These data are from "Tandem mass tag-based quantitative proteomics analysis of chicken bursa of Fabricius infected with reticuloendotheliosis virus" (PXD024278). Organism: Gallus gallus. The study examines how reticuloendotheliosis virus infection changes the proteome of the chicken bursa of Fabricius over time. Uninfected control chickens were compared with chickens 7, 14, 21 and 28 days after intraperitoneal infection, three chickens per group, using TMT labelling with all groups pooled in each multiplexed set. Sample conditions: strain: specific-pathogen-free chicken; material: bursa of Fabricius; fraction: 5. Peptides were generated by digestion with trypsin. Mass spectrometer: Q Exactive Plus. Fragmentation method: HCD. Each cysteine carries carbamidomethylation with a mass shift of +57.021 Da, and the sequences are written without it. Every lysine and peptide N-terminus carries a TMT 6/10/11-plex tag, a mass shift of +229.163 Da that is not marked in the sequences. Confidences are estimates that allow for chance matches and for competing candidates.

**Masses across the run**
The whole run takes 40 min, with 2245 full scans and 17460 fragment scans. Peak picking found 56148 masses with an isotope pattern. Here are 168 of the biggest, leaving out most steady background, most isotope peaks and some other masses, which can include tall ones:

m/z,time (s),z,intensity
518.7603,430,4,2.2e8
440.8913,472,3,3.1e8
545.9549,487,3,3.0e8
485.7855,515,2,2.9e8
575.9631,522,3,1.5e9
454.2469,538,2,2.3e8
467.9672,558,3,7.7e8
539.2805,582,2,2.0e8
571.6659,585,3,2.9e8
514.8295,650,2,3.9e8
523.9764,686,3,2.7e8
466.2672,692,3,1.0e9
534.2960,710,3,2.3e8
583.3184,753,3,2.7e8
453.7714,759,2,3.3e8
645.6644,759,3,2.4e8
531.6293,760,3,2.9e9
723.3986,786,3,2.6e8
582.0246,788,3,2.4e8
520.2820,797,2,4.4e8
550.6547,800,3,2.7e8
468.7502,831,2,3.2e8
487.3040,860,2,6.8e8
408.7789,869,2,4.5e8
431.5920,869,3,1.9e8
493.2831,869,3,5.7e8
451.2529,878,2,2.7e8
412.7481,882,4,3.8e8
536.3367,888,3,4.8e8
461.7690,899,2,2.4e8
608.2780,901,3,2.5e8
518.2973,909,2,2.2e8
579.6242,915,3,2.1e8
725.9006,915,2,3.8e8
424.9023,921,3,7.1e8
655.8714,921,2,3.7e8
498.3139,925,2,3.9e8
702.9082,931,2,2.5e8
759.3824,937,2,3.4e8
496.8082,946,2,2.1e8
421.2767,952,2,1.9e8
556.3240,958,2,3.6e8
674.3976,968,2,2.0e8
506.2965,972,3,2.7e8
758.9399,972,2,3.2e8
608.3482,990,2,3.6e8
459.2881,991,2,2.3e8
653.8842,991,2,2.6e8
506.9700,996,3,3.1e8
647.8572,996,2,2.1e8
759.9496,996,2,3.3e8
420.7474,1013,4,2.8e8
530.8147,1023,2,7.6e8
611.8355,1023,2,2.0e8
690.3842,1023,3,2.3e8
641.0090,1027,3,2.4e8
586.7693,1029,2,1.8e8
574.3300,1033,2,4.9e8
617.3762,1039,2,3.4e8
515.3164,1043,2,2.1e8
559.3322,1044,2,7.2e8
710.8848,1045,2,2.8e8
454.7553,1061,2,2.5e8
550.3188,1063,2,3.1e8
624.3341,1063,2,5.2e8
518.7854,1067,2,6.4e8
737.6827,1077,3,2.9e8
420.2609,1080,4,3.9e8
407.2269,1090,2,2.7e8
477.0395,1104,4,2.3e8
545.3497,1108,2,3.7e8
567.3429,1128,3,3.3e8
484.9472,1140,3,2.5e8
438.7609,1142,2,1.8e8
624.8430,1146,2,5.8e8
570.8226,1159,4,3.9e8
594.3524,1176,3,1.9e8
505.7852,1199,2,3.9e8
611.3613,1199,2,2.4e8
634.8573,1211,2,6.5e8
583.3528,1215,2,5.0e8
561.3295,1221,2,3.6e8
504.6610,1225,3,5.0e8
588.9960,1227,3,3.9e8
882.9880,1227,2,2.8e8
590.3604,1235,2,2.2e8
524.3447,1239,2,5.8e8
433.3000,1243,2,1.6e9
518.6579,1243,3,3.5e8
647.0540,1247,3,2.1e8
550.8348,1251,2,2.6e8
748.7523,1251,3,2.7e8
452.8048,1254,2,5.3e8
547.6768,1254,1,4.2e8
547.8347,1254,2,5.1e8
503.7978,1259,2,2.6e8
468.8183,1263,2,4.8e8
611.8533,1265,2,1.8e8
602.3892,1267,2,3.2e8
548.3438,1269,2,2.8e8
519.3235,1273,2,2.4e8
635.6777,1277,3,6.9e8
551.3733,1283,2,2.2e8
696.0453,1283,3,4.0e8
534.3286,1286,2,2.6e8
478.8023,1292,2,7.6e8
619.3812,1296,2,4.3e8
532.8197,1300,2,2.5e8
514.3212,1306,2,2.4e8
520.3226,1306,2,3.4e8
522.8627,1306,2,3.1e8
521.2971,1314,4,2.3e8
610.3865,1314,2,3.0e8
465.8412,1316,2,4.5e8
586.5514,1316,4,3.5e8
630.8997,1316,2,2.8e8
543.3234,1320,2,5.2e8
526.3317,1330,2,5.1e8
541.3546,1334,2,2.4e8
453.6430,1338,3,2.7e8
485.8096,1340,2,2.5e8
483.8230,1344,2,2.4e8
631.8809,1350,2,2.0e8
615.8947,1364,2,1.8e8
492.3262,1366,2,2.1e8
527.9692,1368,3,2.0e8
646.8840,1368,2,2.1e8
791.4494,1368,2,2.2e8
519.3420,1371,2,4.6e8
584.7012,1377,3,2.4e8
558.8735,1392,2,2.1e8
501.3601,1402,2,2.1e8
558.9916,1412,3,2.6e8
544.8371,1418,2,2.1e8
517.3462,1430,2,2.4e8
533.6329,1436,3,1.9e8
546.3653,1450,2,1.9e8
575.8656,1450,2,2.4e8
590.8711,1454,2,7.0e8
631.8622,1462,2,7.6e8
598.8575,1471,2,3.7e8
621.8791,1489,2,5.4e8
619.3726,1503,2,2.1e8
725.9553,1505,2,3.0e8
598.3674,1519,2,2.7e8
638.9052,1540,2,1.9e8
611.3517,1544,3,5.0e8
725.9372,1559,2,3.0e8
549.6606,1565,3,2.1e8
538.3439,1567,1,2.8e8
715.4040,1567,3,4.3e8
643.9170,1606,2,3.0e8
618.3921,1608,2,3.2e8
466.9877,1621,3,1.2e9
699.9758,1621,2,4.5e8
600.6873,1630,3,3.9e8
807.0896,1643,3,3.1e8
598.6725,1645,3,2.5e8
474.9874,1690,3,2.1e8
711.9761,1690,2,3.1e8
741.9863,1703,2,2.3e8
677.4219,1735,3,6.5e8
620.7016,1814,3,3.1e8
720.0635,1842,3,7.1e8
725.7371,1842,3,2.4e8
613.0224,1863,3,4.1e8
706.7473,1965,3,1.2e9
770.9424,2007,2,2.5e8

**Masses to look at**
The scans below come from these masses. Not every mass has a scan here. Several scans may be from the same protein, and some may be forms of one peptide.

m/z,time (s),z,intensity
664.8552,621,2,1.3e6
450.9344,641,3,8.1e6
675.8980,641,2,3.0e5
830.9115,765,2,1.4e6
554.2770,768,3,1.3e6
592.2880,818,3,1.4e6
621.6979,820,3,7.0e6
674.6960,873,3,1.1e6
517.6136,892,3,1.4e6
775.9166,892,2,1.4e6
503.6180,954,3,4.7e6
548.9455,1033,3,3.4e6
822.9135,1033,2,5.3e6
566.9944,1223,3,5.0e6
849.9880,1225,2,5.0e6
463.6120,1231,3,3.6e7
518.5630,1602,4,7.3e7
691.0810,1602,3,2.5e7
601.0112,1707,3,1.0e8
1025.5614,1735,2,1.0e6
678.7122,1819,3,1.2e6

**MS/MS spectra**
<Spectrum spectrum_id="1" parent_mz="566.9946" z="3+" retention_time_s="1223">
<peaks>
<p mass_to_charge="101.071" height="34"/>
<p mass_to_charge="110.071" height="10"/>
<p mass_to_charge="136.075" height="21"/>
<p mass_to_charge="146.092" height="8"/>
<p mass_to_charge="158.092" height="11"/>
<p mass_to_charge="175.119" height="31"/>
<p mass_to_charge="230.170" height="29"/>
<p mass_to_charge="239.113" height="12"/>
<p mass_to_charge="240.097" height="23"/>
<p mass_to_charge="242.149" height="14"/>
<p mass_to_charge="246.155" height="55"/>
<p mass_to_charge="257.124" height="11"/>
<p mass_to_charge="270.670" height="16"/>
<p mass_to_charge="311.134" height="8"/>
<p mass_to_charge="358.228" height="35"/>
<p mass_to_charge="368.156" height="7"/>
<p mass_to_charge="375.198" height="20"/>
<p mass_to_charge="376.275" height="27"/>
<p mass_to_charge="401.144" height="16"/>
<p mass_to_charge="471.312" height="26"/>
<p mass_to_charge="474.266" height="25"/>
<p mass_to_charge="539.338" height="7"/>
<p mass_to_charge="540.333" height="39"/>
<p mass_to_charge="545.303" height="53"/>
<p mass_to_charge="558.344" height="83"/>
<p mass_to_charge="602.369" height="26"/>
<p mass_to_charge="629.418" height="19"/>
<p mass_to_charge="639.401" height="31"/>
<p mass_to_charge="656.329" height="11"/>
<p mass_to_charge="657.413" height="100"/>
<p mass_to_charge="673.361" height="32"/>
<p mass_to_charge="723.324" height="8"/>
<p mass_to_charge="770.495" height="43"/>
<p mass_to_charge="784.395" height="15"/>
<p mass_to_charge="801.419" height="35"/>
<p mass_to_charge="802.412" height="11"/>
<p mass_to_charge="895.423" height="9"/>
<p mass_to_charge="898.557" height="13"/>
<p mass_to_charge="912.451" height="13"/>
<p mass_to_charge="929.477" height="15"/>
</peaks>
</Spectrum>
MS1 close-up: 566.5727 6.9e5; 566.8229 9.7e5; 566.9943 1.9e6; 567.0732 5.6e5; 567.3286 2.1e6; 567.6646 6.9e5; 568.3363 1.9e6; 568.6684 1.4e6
Fragment annotation: imm. Q at 101.07; y1-NH3 at 158.09; y1 at 175.12; whole tag at 230.17; internal-LQ at 242.15; y2 at 246.16; internal-QQ at 257.12; b1 at 358.23; y3 at 375.20; b2 at 471.31; y4 at 474.27; b3-H2O at 540.33; y5 at 545.30; b3 at 558.34; a4 at 629.42; b4-H2O at 639.40; y6-NH3 at 656.33; b4 at 657.41; y6 at 673.36; b5 at 770.50; y7-NH3 at 784.40; y7 at 801.42; b6 at 898.56; y8-NH3 at 912.45; y8 at 929.48
Candidate sequences:
* QISVLQQQAVEAR | 99%

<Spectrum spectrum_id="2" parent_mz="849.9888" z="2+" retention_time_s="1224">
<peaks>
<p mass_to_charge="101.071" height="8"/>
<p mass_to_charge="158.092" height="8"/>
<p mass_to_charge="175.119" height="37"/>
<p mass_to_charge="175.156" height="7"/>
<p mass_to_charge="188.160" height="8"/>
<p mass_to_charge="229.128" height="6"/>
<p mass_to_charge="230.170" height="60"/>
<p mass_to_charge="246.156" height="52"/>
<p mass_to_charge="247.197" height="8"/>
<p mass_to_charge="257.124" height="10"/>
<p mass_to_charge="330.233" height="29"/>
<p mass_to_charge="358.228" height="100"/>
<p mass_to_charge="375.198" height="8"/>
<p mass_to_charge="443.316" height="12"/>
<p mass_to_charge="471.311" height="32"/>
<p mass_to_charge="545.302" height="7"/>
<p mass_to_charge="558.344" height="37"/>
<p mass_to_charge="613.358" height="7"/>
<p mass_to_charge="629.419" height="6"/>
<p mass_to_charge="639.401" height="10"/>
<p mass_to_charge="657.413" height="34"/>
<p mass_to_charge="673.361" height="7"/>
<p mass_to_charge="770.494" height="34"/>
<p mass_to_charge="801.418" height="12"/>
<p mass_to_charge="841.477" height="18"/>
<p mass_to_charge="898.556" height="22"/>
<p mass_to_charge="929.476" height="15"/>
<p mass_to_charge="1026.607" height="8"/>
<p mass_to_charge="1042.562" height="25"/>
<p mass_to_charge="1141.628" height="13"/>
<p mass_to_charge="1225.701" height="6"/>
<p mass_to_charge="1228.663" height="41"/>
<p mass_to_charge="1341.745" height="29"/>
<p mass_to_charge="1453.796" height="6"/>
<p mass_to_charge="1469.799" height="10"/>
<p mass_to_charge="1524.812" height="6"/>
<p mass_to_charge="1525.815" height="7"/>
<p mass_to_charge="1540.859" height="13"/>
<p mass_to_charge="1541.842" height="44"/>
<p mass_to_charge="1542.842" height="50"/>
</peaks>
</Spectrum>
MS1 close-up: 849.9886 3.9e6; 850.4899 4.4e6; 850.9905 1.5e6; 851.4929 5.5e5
Same neutral mass as scan 1, at another charge and at about the same time. The peaks in common include that scan's b6, y1, y2, y3, y5, y6, y7 and y8.
Fragment annotation: imm. Q at 101.07; y1-NH3 at 158.09; y1 at 175.12; y2-NH3 at 229.13; whole tag at 230.17; y2 at 246.16; internal-QQ at 257.12; a1 at 330.23; b1 at 358.23; y3 at 375.20; a2 at 443.32; b2 at 471.31; y5 at 545.30; b3 at 558.34; a4 at 629.42; b4-H2O at 639.40; b4 at 657.41; y6 at 673.36; b5 at 770.49; y7 at 801.42; precursor-NH3(2+) at 841.48; b6 at 898.56; y8 at 929.48; b7 at 1026.61; y9 at 1042.56; y10 at 1141.63; b9 at 1225.70; y11 at 1228.66; y12 at 1341.75
Candidate sequences:
* QISVLQQQAVEAR | 99%

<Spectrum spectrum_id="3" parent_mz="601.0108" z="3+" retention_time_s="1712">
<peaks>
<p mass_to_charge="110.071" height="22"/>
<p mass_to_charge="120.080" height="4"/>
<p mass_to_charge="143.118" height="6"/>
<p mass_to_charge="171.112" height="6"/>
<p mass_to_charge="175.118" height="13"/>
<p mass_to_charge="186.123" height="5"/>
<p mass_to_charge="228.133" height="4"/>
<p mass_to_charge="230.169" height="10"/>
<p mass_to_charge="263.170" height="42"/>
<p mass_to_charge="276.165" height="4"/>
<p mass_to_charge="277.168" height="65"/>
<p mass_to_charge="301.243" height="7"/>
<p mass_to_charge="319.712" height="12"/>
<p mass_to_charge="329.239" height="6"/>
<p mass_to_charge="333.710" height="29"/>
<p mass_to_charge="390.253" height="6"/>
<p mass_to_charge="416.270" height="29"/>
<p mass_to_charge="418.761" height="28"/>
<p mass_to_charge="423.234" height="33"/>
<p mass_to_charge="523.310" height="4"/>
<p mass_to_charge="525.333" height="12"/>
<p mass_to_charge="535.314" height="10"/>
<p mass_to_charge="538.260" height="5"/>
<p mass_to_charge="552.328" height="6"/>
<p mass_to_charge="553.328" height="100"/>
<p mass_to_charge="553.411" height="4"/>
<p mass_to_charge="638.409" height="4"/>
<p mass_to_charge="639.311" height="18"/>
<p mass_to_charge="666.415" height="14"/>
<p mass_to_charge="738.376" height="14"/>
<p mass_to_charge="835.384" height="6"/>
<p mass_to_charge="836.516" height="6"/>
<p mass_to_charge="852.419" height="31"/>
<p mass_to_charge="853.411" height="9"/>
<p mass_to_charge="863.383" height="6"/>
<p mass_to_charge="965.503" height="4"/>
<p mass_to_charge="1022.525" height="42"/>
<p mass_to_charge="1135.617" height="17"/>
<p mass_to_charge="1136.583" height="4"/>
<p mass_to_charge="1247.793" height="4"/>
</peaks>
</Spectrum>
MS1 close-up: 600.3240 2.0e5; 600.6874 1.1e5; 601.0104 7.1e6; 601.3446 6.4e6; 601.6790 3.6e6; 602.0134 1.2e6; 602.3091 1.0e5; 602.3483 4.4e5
Fragment annotation: imm. H at 110.07; imm. F at 120.08; internal-LG-CO at 143.12; internal-LG at 171.11; y1 at 175.12; internal-IN at 228.13; whole tag at 230.17; y2 at 276.17; b3(2+) at 277.17; a1 at 301.24; b1 at 329.24; b4(2+) at 333.71; b5(2+) at 390.25; b2 at 416.27; b6(2+) at 418.76; y3 at 423.23; a3 at 525.33; b3-H2O at 535.31; y4 at 538.26; b3 at 553.33; y5 at 639.31; b4 at 666.42; y6 at 738.38; b6 at 836.52; y7 at 852.42; y8 at 965.50; y9 at 1022.53; y10 at 1135.62
Candidate sequences:
* VSHLLGINVTDFTR | 99%

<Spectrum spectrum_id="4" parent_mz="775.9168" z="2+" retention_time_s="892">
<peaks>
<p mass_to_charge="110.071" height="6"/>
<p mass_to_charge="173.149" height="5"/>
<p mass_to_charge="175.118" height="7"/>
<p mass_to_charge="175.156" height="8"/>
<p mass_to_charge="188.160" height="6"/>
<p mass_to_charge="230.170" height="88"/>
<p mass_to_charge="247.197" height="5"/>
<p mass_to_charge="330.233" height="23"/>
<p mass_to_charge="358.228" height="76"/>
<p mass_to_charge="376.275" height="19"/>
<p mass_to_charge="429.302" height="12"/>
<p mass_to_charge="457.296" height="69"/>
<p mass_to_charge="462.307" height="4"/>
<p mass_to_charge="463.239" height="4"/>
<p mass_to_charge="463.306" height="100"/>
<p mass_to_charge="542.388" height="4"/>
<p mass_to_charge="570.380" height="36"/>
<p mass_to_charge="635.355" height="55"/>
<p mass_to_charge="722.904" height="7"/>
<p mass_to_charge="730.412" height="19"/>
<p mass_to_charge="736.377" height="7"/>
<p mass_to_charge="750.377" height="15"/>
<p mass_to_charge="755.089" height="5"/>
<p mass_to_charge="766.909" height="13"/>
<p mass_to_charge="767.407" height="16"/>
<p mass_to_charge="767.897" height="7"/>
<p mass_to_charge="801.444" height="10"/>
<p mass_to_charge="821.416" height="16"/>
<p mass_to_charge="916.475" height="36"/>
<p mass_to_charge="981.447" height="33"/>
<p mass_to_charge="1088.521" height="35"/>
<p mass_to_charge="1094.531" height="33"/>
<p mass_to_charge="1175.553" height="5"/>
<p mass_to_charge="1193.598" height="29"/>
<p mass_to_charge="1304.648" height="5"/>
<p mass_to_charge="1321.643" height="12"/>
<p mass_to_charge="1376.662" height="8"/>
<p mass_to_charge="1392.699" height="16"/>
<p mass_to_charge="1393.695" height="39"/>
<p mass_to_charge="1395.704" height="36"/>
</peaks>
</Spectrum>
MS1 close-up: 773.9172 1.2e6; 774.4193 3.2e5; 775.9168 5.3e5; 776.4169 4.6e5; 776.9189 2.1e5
Fragment annotation: whole tag at 230.17; a1 at 330.23; b1 at 358.23; y1 at 376.28; a2 at 429.30; b2 at 457.30; y2 at 463.31; a3 at 542.39; b3 at 570.38; y4 at 635.36; b4 at 730.41; y5 at 750.38; precursor-H2O(2+) at 766.91; precursor-NH3(2+) at 767.41; b5 at 801.44; y6 at 821.42; b6 at 916.48; y7 at 981.45; b8 at 1088.52; y8 at 1094.53; b9 at 1175.55; y9 at 1193.60
Candidate sequences:
* QVICADGDSK | 99%

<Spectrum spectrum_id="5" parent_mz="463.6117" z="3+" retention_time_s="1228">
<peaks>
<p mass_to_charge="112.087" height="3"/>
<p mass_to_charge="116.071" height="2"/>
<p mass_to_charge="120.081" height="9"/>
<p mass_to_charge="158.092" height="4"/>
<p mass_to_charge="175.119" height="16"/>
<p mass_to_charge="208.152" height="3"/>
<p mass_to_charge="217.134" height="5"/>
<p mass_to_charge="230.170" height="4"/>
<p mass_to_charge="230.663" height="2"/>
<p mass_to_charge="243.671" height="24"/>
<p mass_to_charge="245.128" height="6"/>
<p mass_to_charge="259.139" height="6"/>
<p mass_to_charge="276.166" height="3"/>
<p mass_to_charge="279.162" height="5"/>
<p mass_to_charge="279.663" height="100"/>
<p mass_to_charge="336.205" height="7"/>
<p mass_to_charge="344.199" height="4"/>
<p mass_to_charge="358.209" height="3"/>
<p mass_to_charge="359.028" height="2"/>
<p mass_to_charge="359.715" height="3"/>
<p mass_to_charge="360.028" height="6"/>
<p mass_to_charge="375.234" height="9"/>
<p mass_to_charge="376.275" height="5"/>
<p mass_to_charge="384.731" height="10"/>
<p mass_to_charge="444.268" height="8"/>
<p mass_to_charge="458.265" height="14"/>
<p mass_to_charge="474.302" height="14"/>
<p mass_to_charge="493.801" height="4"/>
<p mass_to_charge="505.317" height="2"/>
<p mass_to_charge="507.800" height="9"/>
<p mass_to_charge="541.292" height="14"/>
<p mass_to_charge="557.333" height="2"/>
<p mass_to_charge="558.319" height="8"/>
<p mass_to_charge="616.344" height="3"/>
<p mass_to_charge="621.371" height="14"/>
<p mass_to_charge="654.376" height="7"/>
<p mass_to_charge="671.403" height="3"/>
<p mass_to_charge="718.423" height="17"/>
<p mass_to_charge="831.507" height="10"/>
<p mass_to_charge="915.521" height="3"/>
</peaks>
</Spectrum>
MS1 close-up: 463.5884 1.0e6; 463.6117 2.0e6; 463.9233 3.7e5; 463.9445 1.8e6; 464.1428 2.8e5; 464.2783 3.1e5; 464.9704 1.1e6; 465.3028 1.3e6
Fragment annotation: imm. R-NH3 at 112.09; imm. F at 120.08; y1-NH3 at 158.09; y1 at 175.12; internal-PF-CO at 217.13; whole tag at 230.17; internal-PF at 245.13; y2-NH3 at 259.14; y2 at 276.17; b3(2+) at 279.66; b4(2+) at 336.21; internal-PFV at 344.20; y3-NH3 at 358.21; y6(2+) at 359.72; y3 at 375.23; b5(2+) at 384.73; b6(2+) at 458.27; y4 at 474.30; b7(2+) at 507.80; b3-NH3 at 541.29; b8(2+) at 557.33; b3 at 558.32; y5 at 621.37; b4-NH3 at 654.38; b4 at 671.40; y6 at 718.42; y7 at 831.51; b6 at 915.52
Candidate sequences:
* RGDLPFVVTR | 99%

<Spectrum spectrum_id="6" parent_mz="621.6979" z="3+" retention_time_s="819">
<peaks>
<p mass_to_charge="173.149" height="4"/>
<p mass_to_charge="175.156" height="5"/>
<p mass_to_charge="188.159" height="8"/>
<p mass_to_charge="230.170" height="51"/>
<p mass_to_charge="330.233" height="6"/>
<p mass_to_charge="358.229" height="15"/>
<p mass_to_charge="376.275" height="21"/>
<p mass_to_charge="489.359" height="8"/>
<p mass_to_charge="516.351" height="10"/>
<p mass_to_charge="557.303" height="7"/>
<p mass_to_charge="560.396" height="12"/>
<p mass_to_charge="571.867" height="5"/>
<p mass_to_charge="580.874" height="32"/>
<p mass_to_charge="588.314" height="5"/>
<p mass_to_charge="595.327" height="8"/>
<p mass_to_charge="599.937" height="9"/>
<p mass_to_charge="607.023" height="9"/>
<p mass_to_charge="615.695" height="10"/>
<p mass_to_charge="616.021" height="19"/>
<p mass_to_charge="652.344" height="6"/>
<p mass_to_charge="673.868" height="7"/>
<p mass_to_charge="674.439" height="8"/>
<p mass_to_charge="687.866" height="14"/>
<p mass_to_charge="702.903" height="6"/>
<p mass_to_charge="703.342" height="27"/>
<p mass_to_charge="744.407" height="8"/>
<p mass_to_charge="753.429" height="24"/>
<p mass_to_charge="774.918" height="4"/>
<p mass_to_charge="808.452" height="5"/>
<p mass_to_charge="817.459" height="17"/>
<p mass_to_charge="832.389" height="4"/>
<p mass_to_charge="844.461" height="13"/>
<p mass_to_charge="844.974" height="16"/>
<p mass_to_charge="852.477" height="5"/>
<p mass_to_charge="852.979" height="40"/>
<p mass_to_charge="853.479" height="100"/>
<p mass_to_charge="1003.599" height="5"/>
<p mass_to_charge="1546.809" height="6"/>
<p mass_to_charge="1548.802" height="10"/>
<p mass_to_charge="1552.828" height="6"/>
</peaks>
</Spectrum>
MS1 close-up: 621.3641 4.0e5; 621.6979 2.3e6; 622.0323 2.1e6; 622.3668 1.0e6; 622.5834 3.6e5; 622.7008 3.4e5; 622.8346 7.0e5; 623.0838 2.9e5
Fragment annotation: whole tag at 230.17; a1 at 330.23; b1 at 358.23; y1 at 376.28; y2 at 489.36; y5(2+) at 516.35; y3 at 560.40; y6-H2O(2+) at 571.87; y6(2+) at 580.87; b3 at 588.31; b6(2+) at 595.33; precursor-H2O(3+) at 615.70; precursor-NH3(3+) at 616.02; b7(2+) at 652.34; y4 at 674.44; b8(2+) at 687.87; y8(2+) at 702.90; b4 at 703.34; b9(2+) at 744.41; y9(2+) at 753.43; b5 at 832.39
Candidate sequences:
* QTEDEKNALK | 99%

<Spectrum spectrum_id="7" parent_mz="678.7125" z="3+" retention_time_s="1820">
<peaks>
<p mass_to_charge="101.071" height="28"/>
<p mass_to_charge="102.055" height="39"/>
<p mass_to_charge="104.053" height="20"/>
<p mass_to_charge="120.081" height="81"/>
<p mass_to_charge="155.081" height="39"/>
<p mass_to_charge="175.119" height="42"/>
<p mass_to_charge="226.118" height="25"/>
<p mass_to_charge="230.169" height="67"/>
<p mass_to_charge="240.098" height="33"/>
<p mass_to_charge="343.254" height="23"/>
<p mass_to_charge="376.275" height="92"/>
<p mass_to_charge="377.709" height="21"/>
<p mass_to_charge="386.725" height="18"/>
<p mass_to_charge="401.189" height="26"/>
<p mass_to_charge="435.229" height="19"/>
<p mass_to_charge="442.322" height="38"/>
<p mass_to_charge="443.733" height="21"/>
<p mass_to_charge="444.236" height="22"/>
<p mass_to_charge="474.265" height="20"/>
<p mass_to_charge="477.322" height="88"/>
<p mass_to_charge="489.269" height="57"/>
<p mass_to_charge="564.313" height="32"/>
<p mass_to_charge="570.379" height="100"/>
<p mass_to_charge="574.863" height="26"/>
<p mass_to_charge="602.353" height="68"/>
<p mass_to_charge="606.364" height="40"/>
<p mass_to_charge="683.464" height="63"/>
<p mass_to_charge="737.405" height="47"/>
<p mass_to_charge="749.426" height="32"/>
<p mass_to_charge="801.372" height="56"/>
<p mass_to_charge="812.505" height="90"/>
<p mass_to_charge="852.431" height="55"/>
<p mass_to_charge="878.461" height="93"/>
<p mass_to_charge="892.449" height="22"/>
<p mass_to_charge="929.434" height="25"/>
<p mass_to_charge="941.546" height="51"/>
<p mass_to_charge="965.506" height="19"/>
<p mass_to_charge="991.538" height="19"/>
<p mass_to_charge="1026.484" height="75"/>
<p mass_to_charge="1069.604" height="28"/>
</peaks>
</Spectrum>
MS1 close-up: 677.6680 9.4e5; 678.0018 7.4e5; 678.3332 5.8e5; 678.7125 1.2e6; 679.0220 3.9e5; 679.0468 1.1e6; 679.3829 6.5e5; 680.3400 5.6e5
Fragment annotation: imm. Q at 101.07; imm. E at 102.06; imm. M at 104.05; whole tag at 230.17; b1 at 343.25; y1 at 376.28; b2 at 442.32; y2 at 477.32; b3 at 570.38; y3 at 606.36; b4 at 683.46; y4 at 737.41; b5 at 812.51; y5 at 852.43; b6 at 941.55; y6 at 965.51; b7 at 1069.60
Candidate sequences:
* IVQLEEQLDMETK | 99%

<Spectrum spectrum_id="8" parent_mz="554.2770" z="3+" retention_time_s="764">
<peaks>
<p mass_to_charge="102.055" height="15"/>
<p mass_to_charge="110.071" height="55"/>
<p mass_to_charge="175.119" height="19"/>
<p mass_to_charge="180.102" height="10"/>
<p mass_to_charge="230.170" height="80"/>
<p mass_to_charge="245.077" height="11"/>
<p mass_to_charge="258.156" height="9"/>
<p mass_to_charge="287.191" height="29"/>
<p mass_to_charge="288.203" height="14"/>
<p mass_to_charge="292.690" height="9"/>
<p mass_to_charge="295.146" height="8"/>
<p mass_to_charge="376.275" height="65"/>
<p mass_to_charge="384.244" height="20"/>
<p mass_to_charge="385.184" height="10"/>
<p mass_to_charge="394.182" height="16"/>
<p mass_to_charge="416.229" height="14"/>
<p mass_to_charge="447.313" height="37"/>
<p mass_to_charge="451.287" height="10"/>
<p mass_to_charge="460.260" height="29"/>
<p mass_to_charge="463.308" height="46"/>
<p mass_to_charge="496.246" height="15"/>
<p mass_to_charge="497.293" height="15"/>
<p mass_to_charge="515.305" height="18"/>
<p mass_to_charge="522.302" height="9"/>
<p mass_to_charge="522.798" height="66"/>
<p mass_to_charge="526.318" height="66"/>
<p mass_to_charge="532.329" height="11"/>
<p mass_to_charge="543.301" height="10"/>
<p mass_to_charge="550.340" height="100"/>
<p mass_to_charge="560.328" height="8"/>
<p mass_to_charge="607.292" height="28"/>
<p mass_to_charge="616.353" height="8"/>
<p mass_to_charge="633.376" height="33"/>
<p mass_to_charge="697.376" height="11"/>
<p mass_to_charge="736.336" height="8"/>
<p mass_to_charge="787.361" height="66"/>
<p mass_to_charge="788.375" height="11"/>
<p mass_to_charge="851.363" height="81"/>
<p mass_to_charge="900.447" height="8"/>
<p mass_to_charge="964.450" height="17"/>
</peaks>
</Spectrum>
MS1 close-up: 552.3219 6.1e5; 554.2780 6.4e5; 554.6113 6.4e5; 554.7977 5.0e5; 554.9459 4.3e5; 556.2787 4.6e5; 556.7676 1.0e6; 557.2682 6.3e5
Fragment annotation: imm. E at 102.06; whole tag at 230.17; y1 at 376.28; b2 at 460.26; y2 at 463.31; y3-H2O at 532.33; b3-CH4SO at 543.30; y3 at 550.34; b3 at 607.29; y4-CH4SO at 633.38; y4 at 697.38; b4 at 736.34; b5 at 851.36; b6-CH4SO at 900.45; b6 at 964.45
Candidate sequences:
* TEM[Oxidation]EDLM[Oxidation]SSK | 99%

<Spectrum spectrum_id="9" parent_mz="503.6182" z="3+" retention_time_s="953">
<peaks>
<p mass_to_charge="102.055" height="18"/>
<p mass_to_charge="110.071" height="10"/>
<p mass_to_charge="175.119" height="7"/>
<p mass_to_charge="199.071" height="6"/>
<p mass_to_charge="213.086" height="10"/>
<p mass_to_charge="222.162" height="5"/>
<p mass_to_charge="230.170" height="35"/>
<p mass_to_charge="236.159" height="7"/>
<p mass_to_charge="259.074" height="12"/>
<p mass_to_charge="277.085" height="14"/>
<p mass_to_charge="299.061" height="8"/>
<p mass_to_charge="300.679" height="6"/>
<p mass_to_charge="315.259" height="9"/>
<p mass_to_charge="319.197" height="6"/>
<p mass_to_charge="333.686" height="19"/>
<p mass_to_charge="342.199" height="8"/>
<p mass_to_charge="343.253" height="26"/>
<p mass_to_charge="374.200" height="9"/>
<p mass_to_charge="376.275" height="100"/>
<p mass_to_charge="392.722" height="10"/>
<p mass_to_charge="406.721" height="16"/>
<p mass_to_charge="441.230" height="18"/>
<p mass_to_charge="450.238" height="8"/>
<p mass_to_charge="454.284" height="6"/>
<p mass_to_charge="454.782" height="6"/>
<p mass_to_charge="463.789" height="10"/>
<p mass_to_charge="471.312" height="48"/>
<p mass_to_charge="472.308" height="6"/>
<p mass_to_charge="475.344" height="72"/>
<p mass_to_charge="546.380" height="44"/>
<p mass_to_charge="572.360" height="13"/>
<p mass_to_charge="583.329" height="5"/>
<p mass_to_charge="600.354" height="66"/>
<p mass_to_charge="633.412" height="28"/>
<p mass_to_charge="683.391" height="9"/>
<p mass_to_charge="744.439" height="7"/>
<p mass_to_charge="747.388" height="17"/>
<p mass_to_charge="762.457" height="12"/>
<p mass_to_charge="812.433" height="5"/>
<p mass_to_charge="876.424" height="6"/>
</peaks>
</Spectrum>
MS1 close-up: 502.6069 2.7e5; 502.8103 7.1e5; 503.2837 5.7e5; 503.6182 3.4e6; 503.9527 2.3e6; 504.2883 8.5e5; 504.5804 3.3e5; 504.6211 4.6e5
Fragment annotation: imm. E at 102.06; whole tag at 230.17; internal-EM[Oxidation]-H2O at 259.07; internal-EM[Oxidation] at 277.09; a1 at 315.26; b1 at 343.25; y1 at 376.28; b2-NH3 at 454.28; b2 at 471.31; y2 at 475.34; y3 at 546.38; a3 at 572.36; b3-NH3 at 583.33; b3 at 600.35; y4 at 633.41; b4-CH4SO at 683.39; y5-H2O at 744.44; b4 at 747.39; y5 at 762.46; b5-CH4SO at 812.43; b5 at 876.42
Candidate sequences:
* LQEM[Oxidation]ESAVK | 99%

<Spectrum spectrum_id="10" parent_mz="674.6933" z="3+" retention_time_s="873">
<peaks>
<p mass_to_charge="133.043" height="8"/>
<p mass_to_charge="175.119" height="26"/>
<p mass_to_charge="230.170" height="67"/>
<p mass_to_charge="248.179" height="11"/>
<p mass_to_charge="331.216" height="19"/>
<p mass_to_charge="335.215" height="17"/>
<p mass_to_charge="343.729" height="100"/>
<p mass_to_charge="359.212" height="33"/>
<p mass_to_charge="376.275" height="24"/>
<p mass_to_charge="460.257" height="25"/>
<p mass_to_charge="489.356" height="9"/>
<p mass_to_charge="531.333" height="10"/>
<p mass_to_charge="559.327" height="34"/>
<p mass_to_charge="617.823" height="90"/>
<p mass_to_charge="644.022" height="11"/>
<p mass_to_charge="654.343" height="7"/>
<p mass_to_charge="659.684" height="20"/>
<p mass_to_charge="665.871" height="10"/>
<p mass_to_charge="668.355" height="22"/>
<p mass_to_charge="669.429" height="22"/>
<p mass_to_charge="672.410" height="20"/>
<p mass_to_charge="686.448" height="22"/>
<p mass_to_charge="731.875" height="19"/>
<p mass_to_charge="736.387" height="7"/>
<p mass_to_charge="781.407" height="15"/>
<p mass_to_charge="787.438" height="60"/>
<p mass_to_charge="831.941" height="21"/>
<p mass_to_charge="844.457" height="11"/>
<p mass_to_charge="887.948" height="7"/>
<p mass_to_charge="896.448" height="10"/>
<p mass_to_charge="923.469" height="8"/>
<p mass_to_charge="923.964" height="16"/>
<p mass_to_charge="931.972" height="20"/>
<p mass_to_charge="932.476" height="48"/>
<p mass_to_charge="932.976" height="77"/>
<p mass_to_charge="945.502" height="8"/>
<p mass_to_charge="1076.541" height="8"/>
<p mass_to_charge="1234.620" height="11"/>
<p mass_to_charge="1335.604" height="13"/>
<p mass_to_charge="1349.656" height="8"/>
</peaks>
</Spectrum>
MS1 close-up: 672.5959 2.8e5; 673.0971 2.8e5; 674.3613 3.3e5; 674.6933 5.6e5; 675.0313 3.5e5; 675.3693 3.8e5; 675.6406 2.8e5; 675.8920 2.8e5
Fragment annotation: imm. C(cam) at 133.04; y1 at 175.12; whole tag at 230.17; a1 at 331.22; y4-NH3(2+) at 335.22; y4(2+) at 343.73; b1 at 359.21; b2 at 460.26; a3 at 531.33; b3 at 559.33; y9(2+) at 617.82; precursor-H2O(3+) at 668.36; y4-NH3 at 669.43; b4 at 672.41; y4 at 686.45; y11(2+) at 731.88; y12(2+) at 781.41; b5 at 787.44; y13(2+) at 831.94; b6 at 844.46; b7 at 945.50; y9 at 1234.62; b10 at 1335.60; y10 at 1349.66
Candidate sequences:
* ETVIDGTTCEPGKR picked at isotope +1 | 90%

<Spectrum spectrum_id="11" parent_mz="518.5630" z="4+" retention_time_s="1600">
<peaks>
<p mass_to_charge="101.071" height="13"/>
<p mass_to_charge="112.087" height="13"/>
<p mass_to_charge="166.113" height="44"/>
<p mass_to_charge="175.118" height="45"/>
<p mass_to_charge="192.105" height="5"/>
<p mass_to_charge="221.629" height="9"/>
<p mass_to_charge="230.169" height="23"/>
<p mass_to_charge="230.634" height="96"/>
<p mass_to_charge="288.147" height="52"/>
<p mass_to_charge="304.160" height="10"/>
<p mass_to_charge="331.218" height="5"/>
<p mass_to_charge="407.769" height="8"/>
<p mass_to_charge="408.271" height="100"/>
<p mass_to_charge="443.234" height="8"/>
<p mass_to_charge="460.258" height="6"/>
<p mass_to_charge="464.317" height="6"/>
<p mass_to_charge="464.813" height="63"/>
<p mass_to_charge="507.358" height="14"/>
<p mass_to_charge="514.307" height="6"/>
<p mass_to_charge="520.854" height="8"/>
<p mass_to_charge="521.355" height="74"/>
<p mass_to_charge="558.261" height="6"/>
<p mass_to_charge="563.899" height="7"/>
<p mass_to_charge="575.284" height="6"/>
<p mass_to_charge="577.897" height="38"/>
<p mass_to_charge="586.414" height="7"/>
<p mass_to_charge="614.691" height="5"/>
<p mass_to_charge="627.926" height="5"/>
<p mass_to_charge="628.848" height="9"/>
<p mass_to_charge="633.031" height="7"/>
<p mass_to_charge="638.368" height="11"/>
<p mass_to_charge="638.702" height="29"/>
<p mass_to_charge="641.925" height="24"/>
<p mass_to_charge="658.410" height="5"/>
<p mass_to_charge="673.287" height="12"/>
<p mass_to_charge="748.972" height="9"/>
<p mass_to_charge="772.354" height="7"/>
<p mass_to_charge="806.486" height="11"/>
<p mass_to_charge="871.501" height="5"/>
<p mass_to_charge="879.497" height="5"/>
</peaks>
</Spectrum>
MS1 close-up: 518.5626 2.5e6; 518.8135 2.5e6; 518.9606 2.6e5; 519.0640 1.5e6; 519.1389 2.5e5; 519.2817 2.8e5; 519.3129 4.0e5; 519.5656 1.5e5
Fragment annotation: imm. Q at 101.07; imm. R-NH3 at 112.09; y2(2+) at 166.11; y1 at 175.12; y3-H2O(2+) at 221.63; whole tag at 230.17; y3(2+) at 230.63; y4(2+) at 288.15; y2 at 331.22; b3(2+) at 408.27; y3-NH3 at 443.23; y3 at 460.26; b4(2+) at 464.81; precursor-NH3(4+) at 514.31; b5(2+) at 521.36; y4-NH3 at 558.26; y4 at 575.28; b6(2+) at 577.90; y10(2+) at 628.85; b7(2+) at 641.93; y5-NH3 at 673.29; b9(2+) at 748.97; y6-NH3 at 772.35; b10(2+) at 806.49
Candidate sequences:
* LKDILLQVDDERR | 99%

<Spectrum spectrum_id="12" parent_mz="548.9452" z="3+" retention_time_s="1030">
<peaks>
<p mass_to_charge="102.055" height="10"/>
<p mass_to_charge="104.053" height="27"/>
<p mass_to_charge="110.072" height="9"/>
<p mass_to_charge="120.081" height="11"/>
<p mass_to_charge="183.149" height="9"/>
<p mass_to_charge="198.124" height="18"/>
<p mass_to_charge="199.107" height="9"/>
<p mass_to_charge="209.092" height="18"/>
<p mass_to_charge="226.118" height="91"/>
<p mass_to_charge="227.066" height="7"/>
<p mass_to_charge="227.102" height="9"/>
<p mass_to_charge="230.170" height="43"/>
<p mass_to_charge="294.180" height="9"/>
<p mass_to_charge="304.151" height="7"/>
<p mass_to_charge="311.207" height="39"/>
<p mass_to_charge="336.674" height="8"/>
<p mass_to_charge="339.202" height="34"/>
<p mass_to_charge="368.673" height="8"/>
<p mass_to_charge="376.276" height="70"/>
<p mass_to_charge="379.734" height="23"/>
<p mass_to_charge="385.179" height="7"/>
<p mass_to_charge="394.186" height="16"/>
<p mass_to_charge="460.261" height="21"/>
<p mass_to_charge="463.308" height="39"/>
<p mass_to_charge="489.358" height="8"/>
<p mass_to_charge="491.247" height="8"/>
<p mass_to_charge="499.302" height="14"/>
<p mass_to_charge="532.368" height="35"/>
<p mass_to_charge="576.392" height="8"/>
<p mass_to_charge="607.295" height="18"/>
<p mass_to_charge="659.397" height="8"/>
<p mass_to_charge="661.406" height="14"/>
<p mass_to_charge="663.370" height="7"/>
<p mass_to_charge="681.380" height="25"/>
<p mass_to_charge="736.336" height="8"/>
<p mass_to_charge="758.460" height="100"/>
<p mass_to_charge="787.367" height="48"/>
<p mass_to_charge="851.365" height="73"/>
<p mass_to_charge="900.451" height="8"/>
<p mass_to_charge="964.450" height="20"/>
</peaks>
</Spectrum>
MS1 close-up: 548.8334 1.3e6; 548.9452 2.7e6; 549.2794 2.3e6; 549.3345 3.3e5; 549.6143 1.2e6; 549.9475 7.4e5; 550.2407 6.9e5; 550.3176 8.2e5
Against scan 8, the neutral mass is about 16.00 Da lighter. Recurring here: that scan's b2, b3, b4, b5, b6, y1 and y2. Moved by the same mass: scan 8's y4 to 681.38.
Fragment annotation: imm. E at 102.06; imm. M at 104.05; whole tag at 230.17; y1 at 376.28; b2 at 460.26; y2 at 463.31; b3 at 607.30; y4-H2O at 663.37; y4 at 681.38; b4 at 736.34; b5-CH4SO at 787.37; b5 at 851.37; b6-CH4SO at 900.45; b6 at 964.45
Candidate sequences:
* TEM[Oxidation]EDLMSSK | 99%

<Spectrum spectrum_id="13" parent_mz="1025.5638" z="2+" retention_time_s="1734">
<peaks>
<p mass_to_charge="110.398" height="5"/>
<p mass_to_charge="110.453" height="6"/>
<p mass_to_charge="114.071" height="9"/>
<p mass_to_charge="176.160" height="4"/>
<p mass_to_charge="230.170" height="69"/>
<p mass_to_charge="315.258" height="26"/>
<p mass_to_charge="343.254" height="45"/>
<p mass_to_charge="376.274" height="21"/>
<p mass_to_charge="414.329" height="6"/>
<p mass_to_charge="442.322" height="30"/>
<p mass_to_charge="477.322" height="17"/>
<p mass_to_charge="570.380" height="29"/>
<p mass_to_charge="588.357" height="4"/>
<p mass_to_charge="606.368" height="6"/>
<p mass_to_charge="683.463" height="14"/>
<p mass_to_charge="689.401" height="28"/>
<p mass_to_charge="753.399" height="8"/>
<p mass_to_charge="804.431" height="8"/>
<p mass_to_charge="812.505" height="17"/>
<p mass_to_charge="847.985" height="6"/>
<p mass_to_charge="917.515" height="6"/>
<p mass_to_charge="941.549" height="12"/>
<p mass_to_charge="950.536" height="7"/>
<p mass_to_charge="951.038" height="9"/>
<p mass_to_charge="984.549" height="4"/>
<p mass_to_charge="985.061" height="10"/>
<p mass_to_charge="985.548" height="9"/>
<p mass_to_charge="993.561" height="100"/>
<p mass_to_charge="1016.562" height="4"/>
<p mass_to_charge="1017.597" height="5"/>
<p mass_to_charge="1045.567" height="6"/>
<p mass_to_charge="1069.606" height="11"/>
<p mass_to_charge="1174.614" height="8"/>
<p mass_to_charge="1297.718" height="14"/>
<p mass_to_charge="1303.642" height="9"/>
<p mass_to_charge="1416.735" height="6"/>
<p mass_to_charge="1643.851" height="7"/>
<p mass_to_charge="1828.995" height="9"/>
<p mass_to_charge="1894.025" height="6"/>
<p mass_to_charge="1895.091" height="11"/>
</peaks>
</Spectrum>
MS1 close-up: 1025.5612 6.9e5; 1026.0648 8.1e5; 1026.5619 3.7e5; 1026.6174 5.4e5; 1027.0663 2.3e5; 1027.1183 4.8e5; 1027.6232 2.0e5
Compared with scan 7, the neutral mass is about 16.00 Da heavier. Shared peaks include that scan's b3, b4, b5, b6, b7, y1, y2 and y3. Moved by the same mass: scan 7's y4 to 753.40.
Fragment annotation: whole tag at 230.17; a1 at 315.26; b1 at 343.25; y1 at 376.27; a2 at 414.33; b2 at 442.32; y2 at 477.32; b3 at 570.38; y3-H2O at 588.36; y3 at 606.37; b4 at 683.46; y4-CH4SO at 689.40; y4 at 753.40; y5-CH4SO at 804.43; b5 at 812.51; y6-CH4SO at 917.52; b6 at 941.55; precursor-CH4SO(2+) at 993.56; precursor-H2O(2+) at 1016.56; y7-CH4SO at 1045.57; b7 at 1069.61; y8-CH4SO at 1174.61; b9 at 1297.72; y10-CH4SO at 1416.74
Candidate sequences:
* IVQLEEQLDM[Oxidation]ETK | 99%

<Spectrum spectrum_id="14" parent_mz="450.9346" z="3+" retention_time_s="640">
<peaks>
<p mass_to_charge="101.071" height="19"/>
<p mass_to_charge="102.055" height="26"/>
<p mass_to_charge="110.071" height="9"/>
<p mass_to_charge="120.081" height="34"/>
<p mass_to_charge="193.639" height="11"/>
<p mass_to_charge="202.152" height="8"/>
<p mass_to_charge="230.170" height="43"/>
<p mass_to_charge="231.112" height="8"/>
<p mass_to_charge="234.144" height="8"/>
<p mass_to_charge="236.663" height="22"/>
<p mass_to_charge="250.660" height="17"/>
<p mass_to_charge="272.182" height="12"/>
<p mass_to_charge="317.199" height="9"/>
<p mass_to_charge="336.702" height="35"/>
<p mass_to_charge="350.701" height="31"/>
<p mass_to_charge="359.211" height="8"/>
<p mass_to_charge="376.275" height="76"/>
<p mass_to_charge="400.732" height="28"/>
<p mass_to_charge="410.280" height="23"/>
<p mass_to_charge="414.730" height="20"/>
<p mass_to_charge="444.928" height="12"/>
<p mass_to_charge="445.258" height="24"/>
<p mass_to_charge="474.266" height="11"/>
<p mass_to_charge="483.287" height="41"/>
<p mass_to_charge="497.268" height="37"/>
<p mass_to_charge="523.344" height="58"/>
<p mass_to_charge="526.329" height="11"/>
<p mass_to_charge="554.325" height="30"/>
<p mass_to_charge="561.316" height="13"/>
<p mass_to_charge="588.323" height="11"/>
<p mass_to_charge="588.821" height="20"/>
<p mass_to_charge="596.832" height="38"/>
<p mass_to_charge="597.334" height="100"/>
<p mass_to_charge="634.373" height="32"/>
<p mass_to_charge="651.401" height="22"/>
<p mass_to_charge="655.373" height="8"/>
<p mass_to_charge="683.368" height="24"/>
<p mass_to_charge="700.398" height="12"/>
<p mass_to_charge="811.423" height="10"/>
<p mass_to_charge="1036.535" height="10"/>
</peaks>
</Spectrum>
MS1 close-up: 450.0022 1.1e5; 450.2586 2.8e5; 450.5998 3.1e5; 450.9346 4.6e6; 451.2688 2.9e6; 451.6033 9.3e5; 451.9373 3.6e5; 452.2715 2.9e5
Fragment annotation: imm. Q at 101.07; imm. E at 102.06; imm. F at 120.08; b1(2+) at 193.64; whole tag at 230.17; b2(2+) at 250.66; b4(2+) at 350.70; y1 at 376.28; b5(2+) at 414.73; precursor-H2O(3+) at 444.93; precursor-NH3(3+) at 445.26; b2-NH3 at 483.29; y2 at 523.34; b3-NH3 at 554.33; y3-NH3 at 634.37; y3 at 651.40; b4-NH3 at 683.37; b4 at 700.40; b5-NH3 at 811.42
Candidate sequences:
* RNAEQFK | 99%

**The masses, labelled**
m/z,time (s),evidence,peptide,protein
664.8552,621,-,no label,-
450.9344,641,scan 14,RNAEQFK,MYH9
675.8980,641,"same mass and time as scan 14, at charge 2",RNAEQFK,MYH9
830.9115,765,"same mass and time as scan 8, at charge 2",TEM[Oxidation]EDLM[Oxidation]SSK,MYH9
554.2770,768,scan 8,TEM[Oxidation]EDLM[Oxidation]SSK,MYH9
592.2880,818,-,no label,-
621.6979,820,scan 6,QTEDEKNALK,MYH9
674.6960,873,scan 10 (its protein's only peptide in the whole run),ETVIDGTTCEPGKR picked at isotope +1,PAPLN (rests on one peptide)
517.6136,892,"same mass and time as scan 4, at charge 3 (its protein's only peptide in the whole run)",QVICADGDSK,PAPLN (rests on one peptide)
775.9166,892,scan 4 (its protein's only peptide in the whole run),QVICADGDSK,PAPLN (rests on one peptide)
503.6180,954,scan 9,LQEM[Oxidation]ESAVK,MYH9
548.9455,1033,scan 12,TEM[Oxidation]EDLMSSK,MYH9
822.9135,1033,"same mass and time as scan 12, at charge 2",TEM[Oxidation]EDLMSSK,MYH9
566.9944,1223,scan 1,QISVLQQQAVEAR,MYH9
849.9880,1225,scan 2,QISVLQQQAVEAR,MYH9
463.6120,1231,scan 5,RGDLPFVVTR,MYH9
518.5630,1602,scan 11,LKDILLQVDDERR,MYH9
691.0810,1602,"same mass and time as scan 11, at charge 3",LKDILLQVDDERR,MYH9
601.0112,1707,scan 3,VSHLLGINVTDFTR,MYH9
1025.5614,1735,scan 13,IVQLEEQLDM[Oxidation]ETK,MYH9
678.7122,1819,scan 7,IVQLEEQLDMETK,MYH9

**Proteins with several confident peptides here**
- Scans 1, 2, 3, 5, 6, 7, 8, 9, 11, 12, 13 and 14: 9 peptides of Myosin-9 (MYH9, P14105). These scans cover residues 374-387, 1333-1342, 1358-1370, 1504-1513, 1794-1802, 1816-1828, 1844-1862 and 1922-1931 of its 1959 residues.
- Scans 4 and 10: 2 peptides of Papilin (PAPLN, A0A8V0ZGF6). These scans cover residues 154-167 and 549-558 of its 1391 residues.